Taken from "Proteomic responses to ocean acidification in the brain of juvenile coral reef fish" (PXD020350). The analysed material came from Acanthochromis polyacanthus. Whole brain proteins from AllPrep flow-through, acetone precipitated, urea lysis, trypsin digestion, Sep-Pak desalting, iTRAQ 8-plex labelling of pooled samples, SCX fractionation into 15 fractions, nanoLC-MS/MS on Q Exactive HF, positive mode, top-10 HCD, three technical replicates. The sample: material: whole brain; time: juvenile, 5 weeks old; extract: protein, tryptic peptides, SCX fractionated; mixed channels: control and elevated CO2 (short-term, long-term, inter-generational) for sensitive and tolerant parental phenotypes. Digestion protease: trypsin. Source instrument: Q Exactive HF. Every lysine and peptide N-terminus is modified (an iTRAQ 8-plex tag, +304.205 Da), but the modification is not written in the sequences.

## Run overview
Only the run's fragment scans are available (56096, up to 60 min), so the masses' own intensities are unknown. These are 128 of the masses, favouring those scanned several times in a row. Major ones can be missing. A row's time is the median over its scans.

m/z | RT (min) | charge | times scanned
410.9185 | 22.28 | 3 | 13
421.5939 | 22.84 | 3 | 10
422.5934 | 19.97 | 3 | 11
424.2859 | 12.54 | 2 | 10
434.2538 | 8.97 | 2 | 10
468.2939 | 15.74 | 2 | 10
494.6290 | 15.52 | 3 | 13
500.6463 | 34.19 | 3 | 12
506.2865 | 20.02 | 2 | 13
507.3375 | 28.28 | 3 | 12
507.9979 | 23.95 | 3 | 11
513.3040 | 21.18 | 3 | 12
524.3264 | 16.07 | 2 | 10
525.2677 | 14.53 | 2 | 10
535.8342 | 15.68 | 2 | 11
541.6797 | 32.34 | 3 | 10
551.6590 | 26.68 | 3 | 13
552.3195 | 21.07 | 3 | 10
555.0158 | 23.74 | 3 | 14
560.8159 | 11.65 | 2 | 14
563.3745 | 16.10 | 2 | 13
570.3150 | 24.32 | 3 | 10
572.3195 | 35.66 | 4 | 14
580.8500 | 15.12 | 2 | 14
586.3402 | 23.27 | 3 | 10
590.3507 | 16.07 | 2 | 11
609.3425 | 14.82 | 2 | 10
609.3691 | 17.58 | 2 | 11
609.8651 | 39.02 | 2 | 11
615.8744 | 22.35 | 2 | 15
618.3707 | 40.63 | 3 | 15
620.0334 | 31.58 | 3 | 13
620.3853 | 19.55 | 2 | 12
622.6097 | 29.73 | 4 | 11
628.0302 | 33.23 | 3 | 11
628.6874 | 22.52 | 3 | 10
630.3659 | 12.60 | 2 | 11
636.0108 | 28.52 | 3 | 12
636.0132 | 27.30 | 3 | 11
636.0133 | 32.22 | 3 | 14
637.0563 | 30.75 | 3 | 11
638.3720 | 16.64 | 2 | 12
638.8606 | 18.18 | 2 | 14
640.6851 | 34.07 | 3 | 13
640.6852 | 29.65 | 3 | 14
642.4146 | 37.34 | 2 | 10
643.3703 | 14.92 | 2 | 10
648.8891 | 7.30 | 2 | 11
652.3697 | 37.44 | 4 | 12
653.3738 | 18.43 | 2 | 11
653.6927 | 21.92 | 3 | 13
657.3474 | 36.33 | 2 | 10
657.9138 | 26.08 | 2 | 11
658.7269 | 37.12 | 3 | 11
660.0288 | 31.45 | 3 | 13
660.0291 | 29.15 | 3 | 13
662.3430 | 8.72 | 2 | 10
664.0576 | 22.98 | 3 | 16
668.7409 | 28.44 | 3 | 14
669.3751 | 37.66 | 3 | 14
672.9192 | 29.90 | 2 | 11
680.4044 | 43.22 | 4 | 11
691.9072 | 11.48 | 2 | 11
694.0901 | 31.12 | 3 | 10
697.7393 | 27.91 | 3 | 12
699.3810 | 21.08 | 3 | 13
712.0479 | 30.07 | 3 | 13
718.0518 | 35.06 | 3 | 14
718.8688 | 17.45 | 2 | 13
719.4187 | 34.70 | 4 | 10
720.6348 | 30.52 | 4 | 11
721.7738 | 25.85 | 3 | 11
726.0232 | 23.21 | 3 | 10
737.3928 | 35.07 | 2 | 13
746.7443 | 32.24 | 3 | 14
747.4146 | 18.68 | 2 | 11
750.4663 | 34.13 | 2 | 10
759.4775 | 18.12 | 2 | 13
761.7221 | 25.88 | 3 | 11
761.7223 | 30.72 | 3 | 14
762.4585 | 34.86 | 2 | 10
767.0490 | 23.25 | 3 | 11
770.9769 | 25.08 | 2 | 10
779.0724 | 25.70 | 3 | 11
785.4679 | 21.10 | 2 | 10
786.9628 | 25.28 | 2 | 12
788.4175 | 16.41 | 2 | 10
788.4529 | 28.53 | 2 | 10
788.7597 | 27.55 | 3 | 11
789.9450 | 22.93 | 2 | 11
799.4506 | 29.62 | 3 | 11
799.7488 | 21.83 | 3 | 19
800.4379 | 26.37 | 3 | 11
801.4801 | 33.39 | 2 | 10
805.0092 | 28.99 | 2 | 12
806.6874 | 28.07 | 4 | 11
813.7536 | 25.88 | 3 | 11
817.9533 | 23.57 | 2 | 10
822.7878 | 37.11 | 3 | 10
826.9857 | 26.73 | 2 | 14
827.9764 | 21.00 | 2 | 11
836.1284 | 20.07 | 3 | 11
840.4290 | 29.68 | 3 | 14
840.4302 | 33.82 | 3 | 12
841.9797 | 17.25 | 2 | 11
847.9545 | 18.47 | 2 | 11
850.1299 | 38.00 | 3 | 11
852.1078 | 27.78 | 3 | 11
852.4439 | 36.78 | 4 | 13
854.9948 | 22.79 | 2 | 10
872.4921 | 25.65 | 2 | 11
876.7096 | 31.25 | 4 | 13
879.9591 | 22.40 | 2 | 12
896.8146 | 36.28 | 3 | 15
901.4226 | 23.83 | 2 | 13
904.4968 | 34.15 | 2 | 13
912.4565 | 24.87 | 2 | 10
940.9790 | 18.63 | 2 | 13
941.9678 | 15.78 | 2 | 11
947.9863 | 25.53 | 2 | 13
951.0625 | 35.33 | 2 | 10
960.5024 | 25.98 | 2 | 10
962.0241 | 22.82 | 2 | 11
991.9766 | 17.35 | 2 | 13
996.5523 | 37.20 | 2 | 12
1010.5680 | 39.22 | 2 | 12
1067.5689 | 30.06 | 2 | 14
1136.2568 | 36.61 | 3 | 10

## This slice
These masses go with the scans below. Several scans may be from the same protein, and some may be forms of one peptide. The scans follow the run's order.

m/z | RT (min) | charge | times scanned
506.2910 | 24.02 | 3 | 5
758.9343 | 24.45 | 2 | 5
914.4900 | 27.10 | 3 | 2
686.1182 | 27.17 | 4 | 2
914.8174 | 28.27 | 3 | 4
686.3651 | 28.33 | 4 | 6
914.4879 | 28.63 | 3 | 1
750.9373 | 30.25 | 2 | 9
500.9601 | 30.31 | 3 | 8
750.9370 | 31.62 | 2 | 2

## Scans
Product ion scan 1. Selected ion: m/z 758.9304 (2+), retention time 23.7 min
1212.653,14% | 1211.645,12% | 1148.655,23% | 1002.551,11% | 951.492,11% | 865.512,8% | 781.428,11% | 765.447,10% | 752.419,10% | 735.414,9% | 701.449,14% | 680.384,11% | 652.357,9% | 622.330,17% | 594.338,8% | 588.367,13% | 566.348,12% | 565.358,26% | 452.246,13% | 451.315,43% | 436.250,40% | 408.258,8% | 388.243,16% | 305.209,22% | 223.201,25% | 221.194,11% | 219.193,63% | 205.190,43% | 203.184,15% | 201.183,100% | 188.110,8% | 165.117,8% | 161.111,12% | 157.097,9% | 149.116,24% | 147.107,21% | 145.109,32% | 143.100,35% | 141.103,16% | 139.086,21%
Peptide call: M(+15.99)SIIWDK (possible, 45%); or M(+15.99)SLIWDK (possible, 45%)
Mass alone cannot separate the I and L versions.
Protein: Dihydropyrimidinase-related protein 2 (A0A3Q1GS24)
Peak identities for the first candidate:
1212.653,14% unassigned | 1211.645,12% unassigned | 1148.655,23% unassigned | 1002.551,11% b6-64 | 951.492,11% unassigned | 865.512,8% y4 | 781.428,11% unassigned | 765.447,10% b4 | 752.419,10% y3 | 735.414,9% unassigned | 701.449,14% b4-64 | 680.384,11% unassigned | 652.357,9% b3 | 622.330,17% unassigned | 594.338,8% unassigned | 588.367,13% b3-64 | 566.348,12% y2 | 565.358,26% unassigned | 452.246,13% b1 | 451.315,43% y1 | 436.250,40% unassigned | 408.258,8% unassigned | 388.243,16% unassigned | 305.209,22% tag ion | 223.201,25% unassigned | 221.194,11% unassigned | 219.193,63% unassigned | 205.190,43% unassigned | 203.184,15% unassigned | 201.183,100% unassigned | 188.110,8% unassigned | 165.117,8% unassigned | 161.111,12% unassigned | 157.097,9% unassigned | 149.116,24% unassigned | 147.107,21% unassigned | 145.109,32% unassigned | 143.100,35% unassigned | 141.103,16% unassigned | 139.086,21% unassigned

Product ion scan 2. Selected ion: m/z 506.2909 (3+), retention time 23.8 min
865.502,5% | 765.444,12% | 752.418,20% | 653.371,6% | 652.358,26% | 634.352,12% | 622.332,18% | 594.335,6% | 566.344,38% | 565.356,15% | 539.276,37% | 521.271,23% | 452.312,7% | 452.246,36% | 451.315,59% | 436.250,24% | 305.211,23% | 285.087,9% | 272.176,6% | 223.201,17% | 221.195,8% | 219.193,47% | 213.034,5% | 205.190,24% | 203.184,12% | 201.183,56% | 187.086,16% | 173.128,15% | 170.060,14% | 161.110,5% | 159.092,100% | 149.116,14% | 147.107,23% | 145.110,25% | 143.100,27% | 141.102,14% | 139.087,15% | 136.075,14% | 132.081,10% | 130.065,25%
Peptide call: M(+15.99)SIIWDK (possible, 50%); or M(+15.99)SLIWDK (possible, 50%)
Mass alone cannot separate the I and L versions.
Protein: Dihydropyrimidinase-related protein 2 (A0A3Q1GS24)
Peak identities for the first candidate:
865.502,5% y4 | 765.444,12% b4 | 752.418,20% y3 | 653.371,6% unassigned | 652.358,26% b3 | 634.352,12% b3-18 | 622.332,18% unassigned | 594.335,6% unassigned | 566.344,38% y2 | 565.356,15% unassigned | 539.276,37% b2 | 521.271,23% b2-18 | 452.312,7% unassigned | 452.246,36% b1 | 451.315,59% y1 | 436.250,24% unassigned | 305.211,23% tag ion | 285.087,9% unassigned | 272.176,6% unassigned | 223.201,17% unassigned | 221.195,8% unassigned | 219.193,47% unassigned | 213.034,5% unassigned | 205.190,24% unassigned | 203.184,12% unassigned | 201.183,56% unassigned | 187.086,16% unassigned | 173.128,15% unassigned | 170.060,14% unassigned | 161.110,5% unassigned | 159.092,100% imm(W) | 149.116,14% unassigned | 147.107,23% unassigned | 145.110,25% unassigned | 143.100,27% unassigned | 141.102,14% unassigned | 139.087,15% unassigned | 136.075,14% unassigned | 132.081,10% unassigned | 130.065,25% unassigned

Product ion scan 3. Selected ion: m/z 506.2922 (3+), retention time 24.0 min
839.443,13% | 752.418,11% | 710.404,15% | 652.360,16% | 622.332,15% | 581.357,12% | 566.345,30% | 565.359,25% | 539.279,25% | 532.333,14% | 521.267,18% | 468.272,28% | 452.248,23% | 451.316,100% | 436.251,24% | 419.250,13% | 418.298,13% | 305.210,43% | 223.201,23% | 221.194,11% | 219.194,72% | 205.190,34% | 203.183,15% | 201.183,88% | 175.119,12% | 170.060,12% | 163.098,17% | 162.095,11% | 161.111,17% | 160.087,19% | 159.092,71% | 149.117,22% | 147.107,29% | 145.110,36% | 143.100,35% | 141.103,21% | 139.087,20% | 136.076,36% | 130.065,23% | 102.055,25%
Peptide call: M(+15.99)SIIWDK (possible, 50%); or M(+15.99)SLIWDK (possible, 50%)
Mass alone cannot separate the I and L versions.
Protein: Dihydropyrimidinase-related protein 2 (A0A3Q1GS24)
Peak identities for the first candidate:
839.443,13% unassigned | 752.418,11% y3 | 710.404,15% unassigned | 652.360,16% b3 | 622.332,15% unassigned | 581.357,12% unassigned | 566.345,30% y2 | 565.359,25% unassigned | 539.279,25% b2 | 532.333,14% unassigned | 521.267,18% b2-18 | 468.272,28% unassigned | 452.248,23% b1 | 451.316,100% y1 | 436.251,24% unassigned | 419.250,13% unassigned | 418.298,13% unassigned | 305.210,43% tag ion | 223.201,23% unassigned | 221.194,11% unassigned | 219.194,72% unassigned | 205.190,34% unassigned | 203.183,15% unassigned | 201.183,88% unassigned | 175.119,12% unassigned | 170.060,12% unassigned | 163.098,17% unassigned | 162.095,11% unassigned | 161.111,17% unassigned | 160.087,19% unassigned | 159.092,71% imm(W) | 149.117,22% unassigned | 147.107,29% unassigned | 145.110,36% unassigned | 143.100,35% unassigned | 141.103,21% unassigned | 139.087,20% unassigned | 136.076,36% unassigned | 130.065,23% unassigned | 102.055,25% unassigned

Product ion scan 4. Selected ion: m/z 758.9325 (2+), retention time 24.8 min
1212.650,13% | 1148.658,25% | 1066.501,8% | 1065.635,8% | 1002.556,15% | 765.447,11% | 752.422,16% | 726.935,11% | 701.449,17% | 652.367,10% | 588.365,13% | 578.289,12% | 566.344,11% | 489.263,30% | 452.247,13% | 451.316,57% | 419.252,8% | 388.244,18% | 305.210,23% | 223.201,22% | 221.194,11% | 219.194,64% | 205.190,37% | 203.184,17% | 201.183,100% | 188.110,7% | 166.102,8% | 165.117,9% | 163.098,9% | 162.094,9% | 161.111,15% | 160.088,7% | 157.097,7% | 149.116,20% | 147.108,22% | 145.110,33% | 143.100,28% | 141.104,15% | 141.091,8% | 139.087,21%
Peptide call: M(+15.99)SIIWDK (possible, 50%); or M(+15.99)SLIWDK (possible, 50%)
Mass alone cannot separate the I and L versions.
Protein: Dihydropyrimidinase-related protein 2 (A0A3Q1GS24)
Peak identities for the first candidate:
1212.650,13% unassigned | 1148.658,25% unassigned | 1066.501,8% unassigned | 1065.635,8% unassigned | 1002.556,15% b6-64 | 765.447,11% b4 | 752.422,16% y3 | 726.935,11% prec-64^2 | 701.449,17% b4-64 | 652.367,10% b3 | 588.365,13% b3-64 | 578.289,12% unassigned | 566.344,11% y2 | 489.263,30% unassigned | 452.247,13% b1 | 451.316,57% y1 | 419.252,8% unassigned | 388.244,18% unassigned | 305.210,23% tag ion | 223.201,22% unassigned | 221.194,11% unassigned | 219.194,64% unassigned | 205.190,37% unassigned | 203.184,17% unassigned | 201.183,100% unassigned | 188.110,7% unassigned | 166.102,8% unassigned | 165.117,9% unassigned | 163.098,9% unassigned | 162.094,9% unassigned | 161.111,15% unassigned | 160.088,7% unassigned | 157.097,7% unassigned | 149.116,20% unassigned | 147.108,22% unassigned | 145.110,33% unassigned | 143.100,28% unassigned | 141.104,15% unassigned | 141.091,8% unassigned | 139.087,21% unassigned

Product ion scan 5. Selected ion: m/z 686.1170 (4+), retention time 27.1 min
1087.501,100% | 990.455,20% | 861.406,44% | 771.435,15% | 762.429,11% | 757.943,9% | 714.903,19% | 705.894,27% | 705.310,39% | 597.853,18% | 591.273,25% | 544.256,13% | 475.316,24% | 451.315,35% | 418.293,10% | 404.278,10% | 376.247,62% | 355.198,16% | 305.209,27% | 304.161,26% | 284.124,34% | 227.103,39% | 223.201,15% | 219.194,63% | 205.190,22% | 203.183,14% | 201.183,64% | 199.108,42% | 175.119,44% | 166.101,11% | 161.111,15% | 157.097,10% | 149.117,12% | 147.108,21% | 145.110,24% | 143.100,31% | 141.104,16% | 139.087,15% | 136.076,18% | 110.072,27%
Peptide call: AVGKDDFSLIPEGVNGTEER (confident, 99%)
Protein: Dihydropyrimidinase-related protein 2 (A0A3Q1GS24)
Peak identities:
1087.501,100% y10 | 990.455,20% y9 | 861.406,44% y8 | 771.435,15% b9^2 | 762.429,11% b9-18^2 | 757.943,9% unassigned | 714.903,19% b8^2 | 705.894,27% b8-18^2 | 705.310,39% y6 | 597.853,18% b6^2 | 591.273,25% y5 | 544.256,13% y10^2 | 475.316,24% b2 | 451.315,35% unassigned | 418.293,10% unassigned | 404.278,10% unassigned | 376.247,62% b1 | 355.198,16% unassigned | 305.209,27% unassigned | 304.161,26% y2 | 284.124,34% int(PEG) | 227.103,39% int(PE) | 223.201,15% unassigned | 219.194,63% unassigned | 205.190,22% unassigned | 203.183,14% unassigned | 201.183,64% unassigned | 199.108,42% int(PE-28) | 175.119,44% y1 | 166.101,11% unassigned | 161.111,15% unassigned | 157.097,10% int(VG) | 149.117,12% unassigned | 147.108,21% unassigned | 145.110,24% unassigned | 143.100,31% unassigned | 141.104,16% unassigned | 139.087,15% unassigned | 136.076,18% unassigned | 110.072,27% unassigned

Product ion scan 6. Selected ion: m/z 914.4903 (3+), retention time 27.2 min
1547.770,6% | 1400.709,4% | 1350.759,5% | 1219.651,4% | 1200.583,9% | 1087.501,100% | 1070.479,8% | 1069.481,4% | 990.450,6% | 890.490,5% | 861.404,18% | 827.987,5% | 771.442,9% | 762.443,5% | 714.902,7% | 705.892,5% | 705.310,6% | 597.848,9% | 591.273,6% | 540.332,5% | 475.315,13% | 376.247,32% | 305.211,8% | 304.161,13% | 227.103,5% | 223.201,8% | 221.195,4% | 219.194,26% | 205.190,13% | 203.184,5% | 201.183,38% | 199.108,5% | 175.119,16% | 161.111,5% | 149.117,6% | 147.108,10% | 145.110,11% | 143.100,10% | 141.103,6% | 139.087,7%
The same neutral mass as scan 5, in a different charge state and at about the same time. Shared peaks include that scan's b9^2, y1, y2, y5, y6, y8, y9 and y10.
Peptide call: AVGKDDFSLIPEGVNGTEER (confident, 99%)
Protein: Dihydropyrimidinase-related protein 2 (A0A3Q1GS24)
Peak identities:
1547.770,6% y14 | 1400.709,4% y13 | 1350.759,5% unassigned | 1219.651,4% b18^2 | 1200.583,9% y11 | 1087.501,100% y10 | 1070.479,8% y10-17 | 1069.481,4% y10-18 | 990.450,6% y9 | 890.490,5% unassigned | 861.404,18% y8 | 827.987,5% b10^2 | 771.442,9% b9^2 | 762.443,5% b9-18^2 | 714.902,7% b8^2 | 705.892,5% b8-18^2 | 705.310,6% y6 | 597.848,9% b6^2 | 591.273,6% y5 | 540.332,5% b5^2 | 475.315,13% b2 | 376.247,32% b1 | 305.211,8% tag ion | 304.161,13% y2 | 227.103,5% int(PE) | 223.201,8% unassigned | 221.195,4% unassigned | 219.194,26% unassigned | 205.190,13% unassigned | 203.184,5% unassigned | 201.183,38% unassigned | 199.108,5% int(PE-28) | 175.119,16% y1 | 161.111,5% unassigned | 149.117,6% unassigned | 147.108,10% unassigned | 145.110,11% unassigned | 143.100,10% unassigned | 141.103,6% unassigned | 139.087,7% unassigned

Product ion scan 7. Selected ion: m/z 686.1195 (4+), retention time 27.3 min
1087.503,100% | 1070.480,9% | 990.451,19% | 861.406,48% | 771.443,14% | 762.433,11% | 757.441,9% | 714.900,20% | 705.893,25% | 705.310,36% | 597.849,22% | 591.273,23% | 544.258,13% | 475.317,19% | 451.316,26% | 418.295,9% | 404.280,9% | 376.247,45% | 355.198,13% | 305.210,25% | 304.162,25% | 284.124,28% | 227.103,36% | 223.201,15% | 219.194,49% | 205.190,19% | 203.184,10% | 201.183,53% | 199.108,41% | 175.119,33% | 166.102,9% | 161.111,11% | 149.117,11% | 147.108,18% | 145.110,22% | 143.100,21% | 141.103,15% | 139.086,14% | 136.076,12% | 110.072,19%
The same neutral mass as scan 6, in a different charge state and at about the same time. Recurring here: scan 6's b9^2, y1, y2, y5, y6, y8, y9 and y10.
Peptide call: AVGKDDFSLIPEGVNGTEER (confident, 99%)
Protein: Dihydropyrimidinase-related protein 2 (A0A3Q1GS24)
Peak identities:
1087.503,100% y10 | 1070.480,9% y10-17 | 990.451,19% y9 | 861.406,48% y8 | 771.443,14% b9^2 | 762.433,11% b9-18^2 | 757.441,9% unassigned | 714.900,20% b8^2 | 705.893,25% b8-18^2 | 705.310,36% y6 | 597.849,22% b6^2 | 591.273,23% y5 | 544.258,13% y10^2 | 475.317,19% b2 | 451.316,26% unassigned | 418.295,9% unassigned | 404.280,9% unassigned | 376.247,45% b1 | 355.198,13% unassigned | 305.210,25% tag ion | 304.162,25% y2 | 284.124,28% int(PEG) | 227.103,36% int(PE) | 223.201,15% unassigned | 219.194,49% unassigned | 205.190,19% unassigned | 203.184,10% unassigned | 201.183,53% unassigned | 199.108,41% int(PE-28) | 175.119,33% y1 | 166.102,9% unassigned | 161.111,11% unassigned | 149.117,11% unassigned | 147.108,18% unassigned | 145.110,22% unassigned | 143.100,21% unassigned | 141.103,15% unassigned | 139.086,14% unassigned | 136.076,12% unassigned | 110.072,19% unassigned

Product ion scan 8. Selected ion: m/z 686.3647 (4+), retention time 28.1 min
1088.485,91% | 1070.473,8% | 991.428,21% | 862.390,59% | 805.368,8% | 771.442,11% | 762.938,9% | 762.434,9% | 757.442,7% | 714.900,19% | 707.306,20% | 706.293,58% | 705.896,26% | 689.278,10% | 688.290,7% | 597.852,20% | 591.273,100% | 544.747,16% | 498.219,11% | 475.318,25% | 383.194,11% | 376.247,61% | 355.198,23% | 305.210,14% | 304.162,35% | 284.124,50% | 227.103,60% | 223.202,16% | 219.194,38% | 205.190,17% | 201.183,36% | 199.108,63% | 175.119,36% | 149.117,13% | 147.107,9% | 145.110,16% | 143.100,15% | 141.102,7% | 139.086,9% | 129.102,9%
Against scan 6, this peptide measures about 0.98 Da heavier. Recurring here: scan 6's b1, b2, b6^2, b8^2, b9^2, y1, y2 and y5. Shifted by that mass: scan 6's y6 to 706.293, y8 to 862.390, y9 to 991.428, y10 to 1088.485.
Peptide call: AVGKDDFSLIPEGVN(+0.98)GTEER (confident, 99%)
Protein: Dihydropyrimidinase-related protein 2 (A0A3Q1GS24)
Peak identities:
1088.485,91% y10 | 1070.473,8% y10-18 | 991.428,21% y9 | 862.390,59% y8 | 805.368,8% y7 | 771.442,11% b9^2 | 762.938,9% b9-18^2 13C | 762.434,9% b9-18^2 | 757.442,7% unassigned | 714.900,19% b8^2 | 707.306,20% unassigned | 706.293,58% y6 | 705.896,26% b8-18^2 | 689.278,10% y6-17 | 688.290,7% y6-18 | 597.852,20% b6^2 | 591.273,100% y5 | 544.747,16% y10^2 | 498.219,11% int(PEGVN(+0.98)) | 475.318,25% b2 | 383.194,11% int(PEGV) | 376.247,61% b1 | 355.198,23% unassigned | 305.210,14% tag ion | 304.162,35% y2 | 284.124,50% int(PEG) | 227.103,60% int(PE) | 223.202,16% unassigned | 219.194,38% unassigned | 205.190,17% unassigned | 201.183,36% unassigned | 199.108,63% int(PE-28) | 175.119,36% y1 | 149.117,13% unassigned | 147.107,9% unassigned | 145.110,16% unassigned | 143.100,15% unassigned | 141.102,7% unassigned | 139.086,9% unassigned | 129.102,9% unassigned

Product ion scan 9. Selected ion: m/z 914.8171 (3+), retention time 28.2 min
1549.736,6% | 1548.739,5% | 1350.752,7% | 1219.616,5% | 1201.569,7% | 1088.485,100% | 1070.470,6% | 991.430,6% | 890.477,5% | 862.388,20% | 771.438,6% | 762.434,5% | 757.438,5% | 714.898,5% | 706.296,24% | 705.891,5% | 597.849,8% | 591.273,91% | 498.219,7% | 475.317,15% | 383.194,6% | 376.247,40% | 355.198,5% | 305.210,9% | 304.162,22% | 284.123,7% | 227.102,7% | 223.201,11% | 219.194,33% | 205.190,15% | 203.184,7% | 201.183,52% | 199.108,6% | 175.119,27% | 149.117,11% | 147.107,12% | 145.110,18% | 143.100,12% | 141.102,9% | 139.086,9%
Same neutral mass as scan 8, at another charge and at about the same time. The peaks in common include that scan's b9^2, y1, y2, y5, y6, y8, y9 and y10.
Peptide call: AVGKDDFSLIPEGVN(+0.98)GTEER (confident, 99%)
Protein: Dihydropyrimidinase-related protein 2 (A0A3Q1GS24)
Peak identities:
1549.736,6% y14 13C | 1548.739,5% y14 | 1350.752,7% unassigned | 1219.616,5% unassigned | 1201.569,7% y11 | 1088.485,100% y10 | 1070.470,6% y10-18 | 991.430,6% y9 | 890.477,5% unassigned | 862.388,20% y8 | 771.438,6% b9^2 | 762.434,5% b9-18^2 | 757.438,5% unassigned | 714.898,5% b8^2 | 706.296,24% y6 | 705.891,5% b8-18^2 | 597.849,8% b6^2 | 591.273,91% y5 | 498.219,7% int(PEGVN(+0.98)) | 475.317,15% b2 | 383.194,6% int(PEGV) | 376.247,40% b1 | 355.198,5% unassigned | 305.210,9% tag ion | 304.162,22% y2 | 284.123,7% int(PEG) | 227.102,7% int(PE) | 223.201,11% unassigned | 219.194,33% unassigned | 205.190,15% unassigned | 203.184,7% unassigned | 201.183,52% unassigned | 199.108,6% int(PE-28) | 175.119,27% y1 | 149.117,11% unassigned | 147.107,12% unassigned | 145.110,18% unassigned | 143.100,12% unassigned | 141.102,9% unassigned | 139.086,9% unassigned

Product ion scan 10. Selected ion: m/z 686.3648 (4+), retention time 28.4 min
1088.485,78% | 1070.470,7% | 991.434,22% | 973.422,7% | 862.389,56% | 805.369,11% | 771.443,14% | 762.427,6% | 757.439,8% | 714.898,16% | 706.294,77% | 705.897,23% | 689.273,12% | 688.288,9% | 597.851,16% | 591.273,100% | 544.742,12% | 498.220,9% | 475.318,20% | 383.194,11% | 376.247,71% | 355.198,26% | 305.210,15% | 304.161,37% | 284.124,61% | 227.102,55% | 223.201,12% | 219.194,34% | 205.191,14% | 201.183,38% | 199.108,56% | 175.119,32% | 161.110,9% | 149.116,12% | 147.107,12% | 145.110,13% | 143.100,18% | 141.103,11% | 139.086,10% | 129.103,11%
The same precursor as scan 8 and at about the same time. The peaks in common include that scan's y2, y5, y6, y7, y8, y9, y10 and y10^2.
Peptide call: AVGKDDFSLIPEGVN(+0.98)GTEER (confident, 99%)
Protein: Dihydropyrimidinase-related protein 2 (A0A3Q1GS24)
Peak identities:
1088.485,78% y10 | 1070.470,7% y10-18 | 991.434,22% y9 | 973.422,7% y9-18 | 862.389,56% y8 | 805.369,11% y7 | 771.443,14% b9^2 | 762.427,6% unassigned | 757.439,8% unassigned | 714.898,16% b8^2 | 706.294,77% y6 | 705.897,23% b8-18^2 | 689.273,12% y6-17 | 688.288,9% y6-18 | 597.851,16% b6^2 | 591.273,100% y5 | 544.742,12% y10^2 | 498.220,9% int(PEGVN(+0.98)) | 475.318,20% b2 | 383.194,11% int(PEGV) | 376.247,71% b1 | 355.198,26% unassigned | 305.210,15% tag ion | 304.161,37% y2 | 284.124,61% int(PEG) | 227.102,55% int(PE) | 223.201,12% unassigned | 219.194,34% unassigned | 205.191,14% unassigned | 201.183,38% unassigned | 199.108,56% int(PE-28) | 175.119,32% y1 | 161.110,9% unassigned | 149.116,12% unassigned | 147.107,12% unassigned | 145.110,13% unassigned | 143.100,18% unassigned | 141.103,11% unassigned | 139.086,10% unassigned | 129.103,11% unassigned

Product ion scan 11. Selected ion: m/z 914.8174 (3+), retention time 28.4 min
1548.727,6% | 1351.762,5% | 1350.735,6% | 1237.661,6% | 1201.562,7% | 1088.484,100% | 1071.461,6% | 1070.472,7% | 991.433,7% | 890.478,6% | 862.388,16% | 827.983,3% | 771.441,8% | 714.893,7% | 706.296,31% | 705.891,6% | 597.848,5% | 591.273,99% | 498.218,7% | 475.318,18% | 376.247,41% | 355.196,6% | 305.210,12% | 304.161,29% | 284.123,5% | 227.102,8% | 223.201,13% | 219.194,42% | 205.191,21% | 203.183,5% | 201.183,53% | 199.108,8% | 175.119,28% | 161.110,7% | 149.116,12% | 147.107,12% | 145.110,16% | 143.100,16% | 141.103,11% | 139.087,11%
Same neutral mass as scan 10, at another charge and at about the same time. Recurring here: that scan's b9^2, y1, y2, y5, y6, y8, y9 and y10.
Peptide call: AVGKDDFSLIPEGVN(+0.98)GTEER (confident, 99%)
Protein: Dihydropyrimidinase-related protein 2 (A0A3Q1GS24)
Peak identities:
1548.727,6% y14 | 1351.762,5% unassigned | 1350.735,6% unassigned | 1237.661,6% unassigned | 1201.562,7% y11 | 1088.484,100% y10 | 1071.461,6% y10-17 | 1070.472,7% y10-18 | 991.433,7% y9 | 890.478,6% unassigned | 862.388,16% y8 | 827.983,3% b10^2 | 771.441,8% b9^2 | 714.893,7% b8^2 | 706.296,31% y6 | 705.891,6% b8-18^2 | 597.848,5% b6^2 | 591.273,99% y5 | 498.218,7% int(PEGVN(+0.98)) | 475.318,18% b2 | 376.247,41% b1 | 355.196,6% unassigned | 305.210,12% tag ion | 304.161,29% y2 | 284.123,5% int(PEG) | 227.102,8% int(PE) | 223.201,13% unassigned | 219.194,42% unassigned | 205.191,21% unassigned | 203.183,5% unassigned | 201.183,53% unassigned | 199.108,8% int(PE-28) | 175.119,28% y1 | 161.110,7% unassigned | 149.116,12% unassigned | 147.107,12% unassigned | 145.110,16% unassigned | 143.100,16% unassigned | 141.103,11% unassigned | 139.087,11% unassigned

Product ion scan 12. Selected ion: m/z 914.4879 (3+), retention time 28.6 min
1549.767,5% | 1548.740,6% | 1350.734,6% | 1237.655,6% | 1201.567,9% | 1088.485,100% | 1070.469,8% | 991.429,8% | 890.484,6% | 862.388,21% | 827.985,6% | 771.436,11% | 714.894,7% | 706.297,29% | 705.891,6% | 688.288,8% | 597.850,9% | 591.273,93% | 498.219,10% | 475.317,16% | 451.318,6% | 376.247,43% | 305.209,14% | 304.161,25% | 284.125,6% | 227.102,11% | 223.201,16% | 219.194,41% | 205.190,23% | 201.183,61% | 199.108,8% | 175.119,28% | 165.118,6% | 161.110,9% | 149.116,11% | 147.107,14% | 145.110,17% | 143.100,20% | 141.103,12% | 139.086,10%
Same neutral mass as scan 5, in a different charge state, but 2 min later. The peaks in common include scan 5's b1, b2, b6^2, b8^2, b9^2, y1, y2 and y5.
Peptide call: AVGKDDFSLIPEGVNGTEER (probable, 90%)
Protein: Dihydropyrimidinase-related protein 2 (A0A3Q1GS24)
Peak identities:
1549.767,5% unassigned | 1548.740,6% unassigned | 1350.734,6% unassigned | 1237.655,6% unassigned | 1201.567,9% unassigned | 1088.485,100% unassigned | 1070.469,8% y10-17 | 991.429,8% unassigned | 890.484,6% unassigned | 862.388,21% unassigned | 827.985,6% b10^2 | 771.436,11% b9^2 | 714.894,7% b8^2 | 706.297,29% unassigned | 705.891,6% b8-18^2 | 688.288,8% y6-17 | 597.850,9% b6^2 | 591.273,93% y5 | 498.219,10% unassigned | 475.317,16% b2 | 451.318,6% unassigned | 376.247,43% b1 | 305.209,14% unassigned | 304.161,25% y2 | 284.125,6% int(PEG) | 227.102,11% unassigned | 223.201,16% unassigned | 219.194,41% unassigned | 205.190,23% unassigned | 201.183,61% unassigned | 199.108,8% unassigned | 175.119,28% y1 | 165.118,6% unassigned | 161.110,9% unassigned | 149.116,11% unassigned | 147.107,14% unassigned | 145.110,17% unassigned | 143.100,20% unassigned | 141.103,12% unassigned | 139.086,10% unassigned

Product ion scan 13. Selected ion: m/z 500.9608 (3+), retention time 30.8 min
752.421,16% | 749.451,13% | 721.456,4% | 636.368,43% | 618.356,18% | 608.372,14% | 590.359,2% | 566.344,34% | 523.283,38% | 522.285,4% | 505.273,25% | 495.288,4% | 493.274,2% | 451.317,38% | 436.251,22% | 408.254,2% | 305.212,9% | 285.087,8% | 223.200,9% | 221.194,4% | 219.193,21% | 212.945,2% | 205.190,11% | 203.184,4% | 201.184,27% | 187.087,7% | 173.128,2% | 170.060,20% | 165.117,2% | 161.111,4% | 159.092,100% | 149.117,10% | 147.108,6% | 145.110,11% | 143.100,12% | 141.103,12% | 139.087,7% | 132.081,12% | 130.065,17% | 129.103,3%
Peptide call: MSIIWDK (possible, 50%); or MSLIWDK (possible, 50%)
Mass alone cannot separate the I and L versions.
Protein: Dihydropyrimidinase-related protein 2 (A0A3Q1GS24)
Peak identities for the first candidate:
752.421,16% y3 | 749.451,13% b4 | 721.456,4% a4 | 636.368,43% b3 | 618.356,18% b3-18 | 608.372,14% a3 | 590.359,2% unassigned | 566.344,34% y2 | 523.283,38% b2 | 522.285,4% unassigned | 505.273,25% b2-18 | 495.288,4% prec-17^3 | 493.274,2% unassigned | 451.317,38% y1 | 436.251,22% b1 | 408.254,2% a1 | 305.212,9% tag ion | 285.087,8% unassigned | 223.200,9% unassigned | 221.194,4% unassigned | 219.193,21% unassigned | 212.945,2% unassigned | 205.190,11% unassigned | 203.184,4% unassigned | 201.184,27% unassigned | 187.087,7% unassigned | 173.128,2% unassigned | 170.060,20% unassigned | 165.117,2% unassigned | 161.111,4% unassigned | 159.092,100% imm(W) | 149.117,10% unassigned | 147.108,6% unassigned | 145.110,11% unassigned | 143.100,12% unassigned | 141.103,12% unassigned | 139.087,7% unassigned | 132.081,12% unassigned | 130.065,17% unassigned | 129.103,3% unassigned

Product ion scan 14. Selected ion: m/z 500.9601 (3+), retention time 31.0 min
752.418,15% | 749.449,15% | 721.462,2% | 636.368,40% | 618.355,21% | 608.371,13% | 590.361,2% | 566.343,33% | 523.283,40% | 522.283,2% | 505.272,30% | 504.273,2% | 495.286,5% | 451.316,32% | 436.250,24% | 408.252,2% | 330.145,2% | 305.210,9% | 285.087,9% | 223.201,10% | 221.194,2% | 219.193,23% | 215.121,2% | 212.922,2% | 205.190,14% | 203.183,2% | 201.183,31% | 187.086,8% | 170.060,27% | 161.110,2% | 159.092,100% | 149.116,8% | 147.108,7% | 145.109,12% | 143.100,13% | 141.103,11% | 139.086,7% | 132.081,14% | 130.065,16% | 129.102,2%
Peptide call: MSIIWDK (possible, 50%); or MSLIWDK (possible, 50%)
Mass alone cannot separate the I and L versions.
Protein: Dihydropyrimidinase-related protein 2 (A0A3Q1GS24)
Peak identities for the first candidate:
752.418,15% y3 | 749.449,15% b4 | 721.462,2% unassigned | 636.368,40% b3 | 618.355,21% b3-18 | 608.371,13% a3 | 590.361,2% unassigned | 566.343,33% y2 | 523.283,40% b2 | 522.283,2% unassigned | 505.272,30% b2-18 | 504.273,2% unassigned | 495.286,5% prec-17^3 | 451.316,32% y1 | 436.250,24% b1 | 408.252,2% a1 | 330.145,2% unassigned | 305.210,9% tag ion | 285.087,9% unassigned | 223.201,10% unassigned | 221.194,2% unassigned | 219.193,23% unassigned | 215.121,2% unassigned | 212.922,2% unassigned | 205.190,14% unassigned | 203.183,2% unassigned | 201.183,31% unassigned | 187.086,8% unassigned | 170.060,27% unassigned | 161.110,2% unassigned | 159.092,100% imm(W) | 149.116,8% unassigned | 147.108,7% unassigned | 145.109,12% unassigned | 143.100,13% unassigned | 141.103,11% unassigned | 139.086,7% unassigned | 132.081,14% unassigned | 130.065,16% unassigned | 129.102,2% unassigned

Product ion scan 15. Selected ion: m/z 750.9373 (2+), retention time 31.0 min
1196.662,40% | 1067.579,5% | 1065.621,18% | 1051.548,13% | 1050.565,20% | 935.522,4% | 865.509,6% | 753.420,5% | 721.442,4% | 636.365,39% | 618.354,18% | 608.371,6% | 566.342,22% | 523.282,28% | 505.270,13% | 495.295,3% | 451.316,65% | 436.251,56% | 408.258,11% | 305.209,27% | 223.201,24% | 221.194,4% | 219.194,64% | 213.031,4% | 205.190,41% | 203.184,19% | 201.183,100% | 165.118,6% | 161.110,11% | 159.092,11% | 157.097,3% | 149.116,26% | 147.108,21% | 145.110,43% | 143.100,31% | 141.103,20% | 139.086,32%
Peptide call: MSIIWDK (possible, 50%); or MSLIWDK (possible, 50%)
Mass alone cannot separate the I and L versions.
Protein: Dihydropyrimidinase-related protein 2 (A0A3Q1GS24)
Peak identities for the first candidate:
1196.662,40% unassigned | 1067.579,5% unassigned | 1065.621,18% y6 | 1051.548,13% unassigned | 1050.565,20% unassigned | 935.522,4% b5 | 865.509,6% y4 | 753.420,5% unassigned | 721.442,4% unassigned | 636.365,39% b3 | 618.354,18% b3-18 | 608.371,6% a3 | 566.342,22% y2 | 523.282,28% b2 | 505.270,13% b2-18 | 495.295,3% unassigned | 451.316,65% y1 | 436.251,56% b1 | 408.258,11% a1 | 305.209,27% tag ion | 223.201,24% unassigned | 221.194,4% unassigned | 219.194,64% unassigned | 213.031,4% unassigned | 205.190,41% unassigned | 203.184,19% unassigned | 201.183,100% unassigned | 165.118,6% unassigned | 161.110,11% unassigned | 159.092,11% imm(W) | 157.097,3% unassigned | 149.116,26% unassigned | 147.108,21% unassigned | 145.110,43% unassigned | 143.100,31% unassigned | 141.103,20% unassigned | 139.086,32% unassigned

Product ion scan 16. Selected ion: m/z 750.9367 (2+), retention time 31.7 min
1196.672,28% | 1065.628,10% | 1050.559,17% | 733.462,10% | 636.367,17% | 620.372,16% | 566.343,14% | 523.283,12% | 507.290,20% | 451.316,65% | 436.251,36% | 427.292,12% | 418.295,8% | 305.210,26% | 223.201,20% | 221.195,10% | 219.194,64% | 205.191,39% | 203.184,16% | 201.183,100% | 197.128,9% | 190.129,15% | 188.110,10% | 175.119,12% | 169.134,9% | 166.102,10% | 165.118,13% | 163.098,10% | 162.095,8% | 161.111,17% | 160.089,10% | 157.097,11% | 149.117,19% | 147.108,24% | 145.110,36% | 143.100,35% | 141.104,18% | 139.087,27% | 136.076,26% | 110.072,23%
Peptide call: MSIIWDK (possible, 50%); or MSLIWDK (possible, 50%)
Mass alone cannot separate the I and L versions.
Protein: Dihydropyrimidinase-related protein 2 (A0A3Q1GS24)
Peak identities for the first candidate:
1196.672,28% unassigned | 1065.628,10% y6 | 1050.559,17% b6 | 733.462,10% unassigned | 636.367,17% b3 | 620.372,16% unassigned | 566.343,14% y2 | 523.283,12% b2 | 507.290,20% unassigned | 451.316,65% y1 | 436.251,36% b1 | 427.292,12% unassigned | 418.295,8% unassigned | 305.210,26% tag ion | 223.201,20% unassigned | 221.195,10% unassigned | 219.194,64% unassigned | 205.191,39% unassigned | 203.184,16% unassigned | 201.183,100% unassigned | 197.128,9% unassigned | 190.129,15% unassigned | 188.110,10% unassigned | 175.119,12% unassigned | 169.134,9% unassigned | 166.102,10% unassigned | 165.118,13% unassigned | 163.098,10% unassigned | 162.095,8% unassigned | 161.111,17% unassigned | 160.089,10% unassigned | 157.097,11% unassigned | 149.117,19% unassigned | 147.108,24% unassigned | 145.110,36% unassigned | 143.100,35% unassigned | 141.104,18% unassigned | 139.087,27% unassigned | 136.076,26% unassigned | 110.072,23% unassigned

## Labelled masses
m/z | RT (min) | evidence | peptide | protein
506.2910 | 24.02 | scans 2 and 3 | M(+15.99)SIIWDK (I or L uncertain) | Dihydropyrimidinase-related protein 2 (A0A3Q1GS24)
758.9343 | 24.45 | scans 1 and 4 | M(+15.99)SIIWDK (I or L uncertain) | Dihydropyrimidinase-related protein 2 (A0A3Q1GS24)
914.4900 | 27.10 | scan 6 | AVGKDDFSLIPEGVNGTEER | Dihydropyrimidinase-related protein 2 (A0A3Q1GS24)
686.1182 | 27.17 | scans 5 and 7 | AVGKDDFSLIPEGVNGTEER | Dihydropyrimidinase-related protein 2 (A0A3Q1GS24)
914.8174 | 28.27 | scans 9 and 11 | AVGKDDFSLIPEGVN(+0.98)GTEER | Dihydropyrimidinase-related protein 2 (A0A3Q1GS24)
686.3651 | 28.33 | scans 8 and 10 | AVGKDDFSLIPEGVN(+0.98)GTEER | Dihydropyrimidinase-related protein 2 (A0A3Q1GS24)
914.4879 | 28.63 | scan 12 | AVGKDDFSLIPEGVNGTEER | Dihydropyrimidinase-related protein 2 (A0A3Q1GS24)
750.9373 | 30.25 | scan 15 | MSIIWDK (I or L uncertain) | Dihydropyrimidinase-related protein 2 (A0A3Q1GS24)
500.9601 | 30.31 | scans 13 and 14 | MSIIWDK (I or L uncertain) | Dihydropyrimidinase-related protein 2 (A0A3Q1GS24)
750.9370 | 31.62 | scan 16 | MSIIWDK (I or L uncertain) | Dihydropyrimidinase-related protein 2 (A0A3Q1GS24)

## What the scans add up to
- Scans 1, 2, 3, 4, 5, 6, 7, 8, 9, 10, 11, 12, 13, 14, 15 and 16: 2 peptides of Dihydropyrimidinase-related protein 2 (A0A3Q1GS24). These scans cover residues 418-444 of its 648 residues.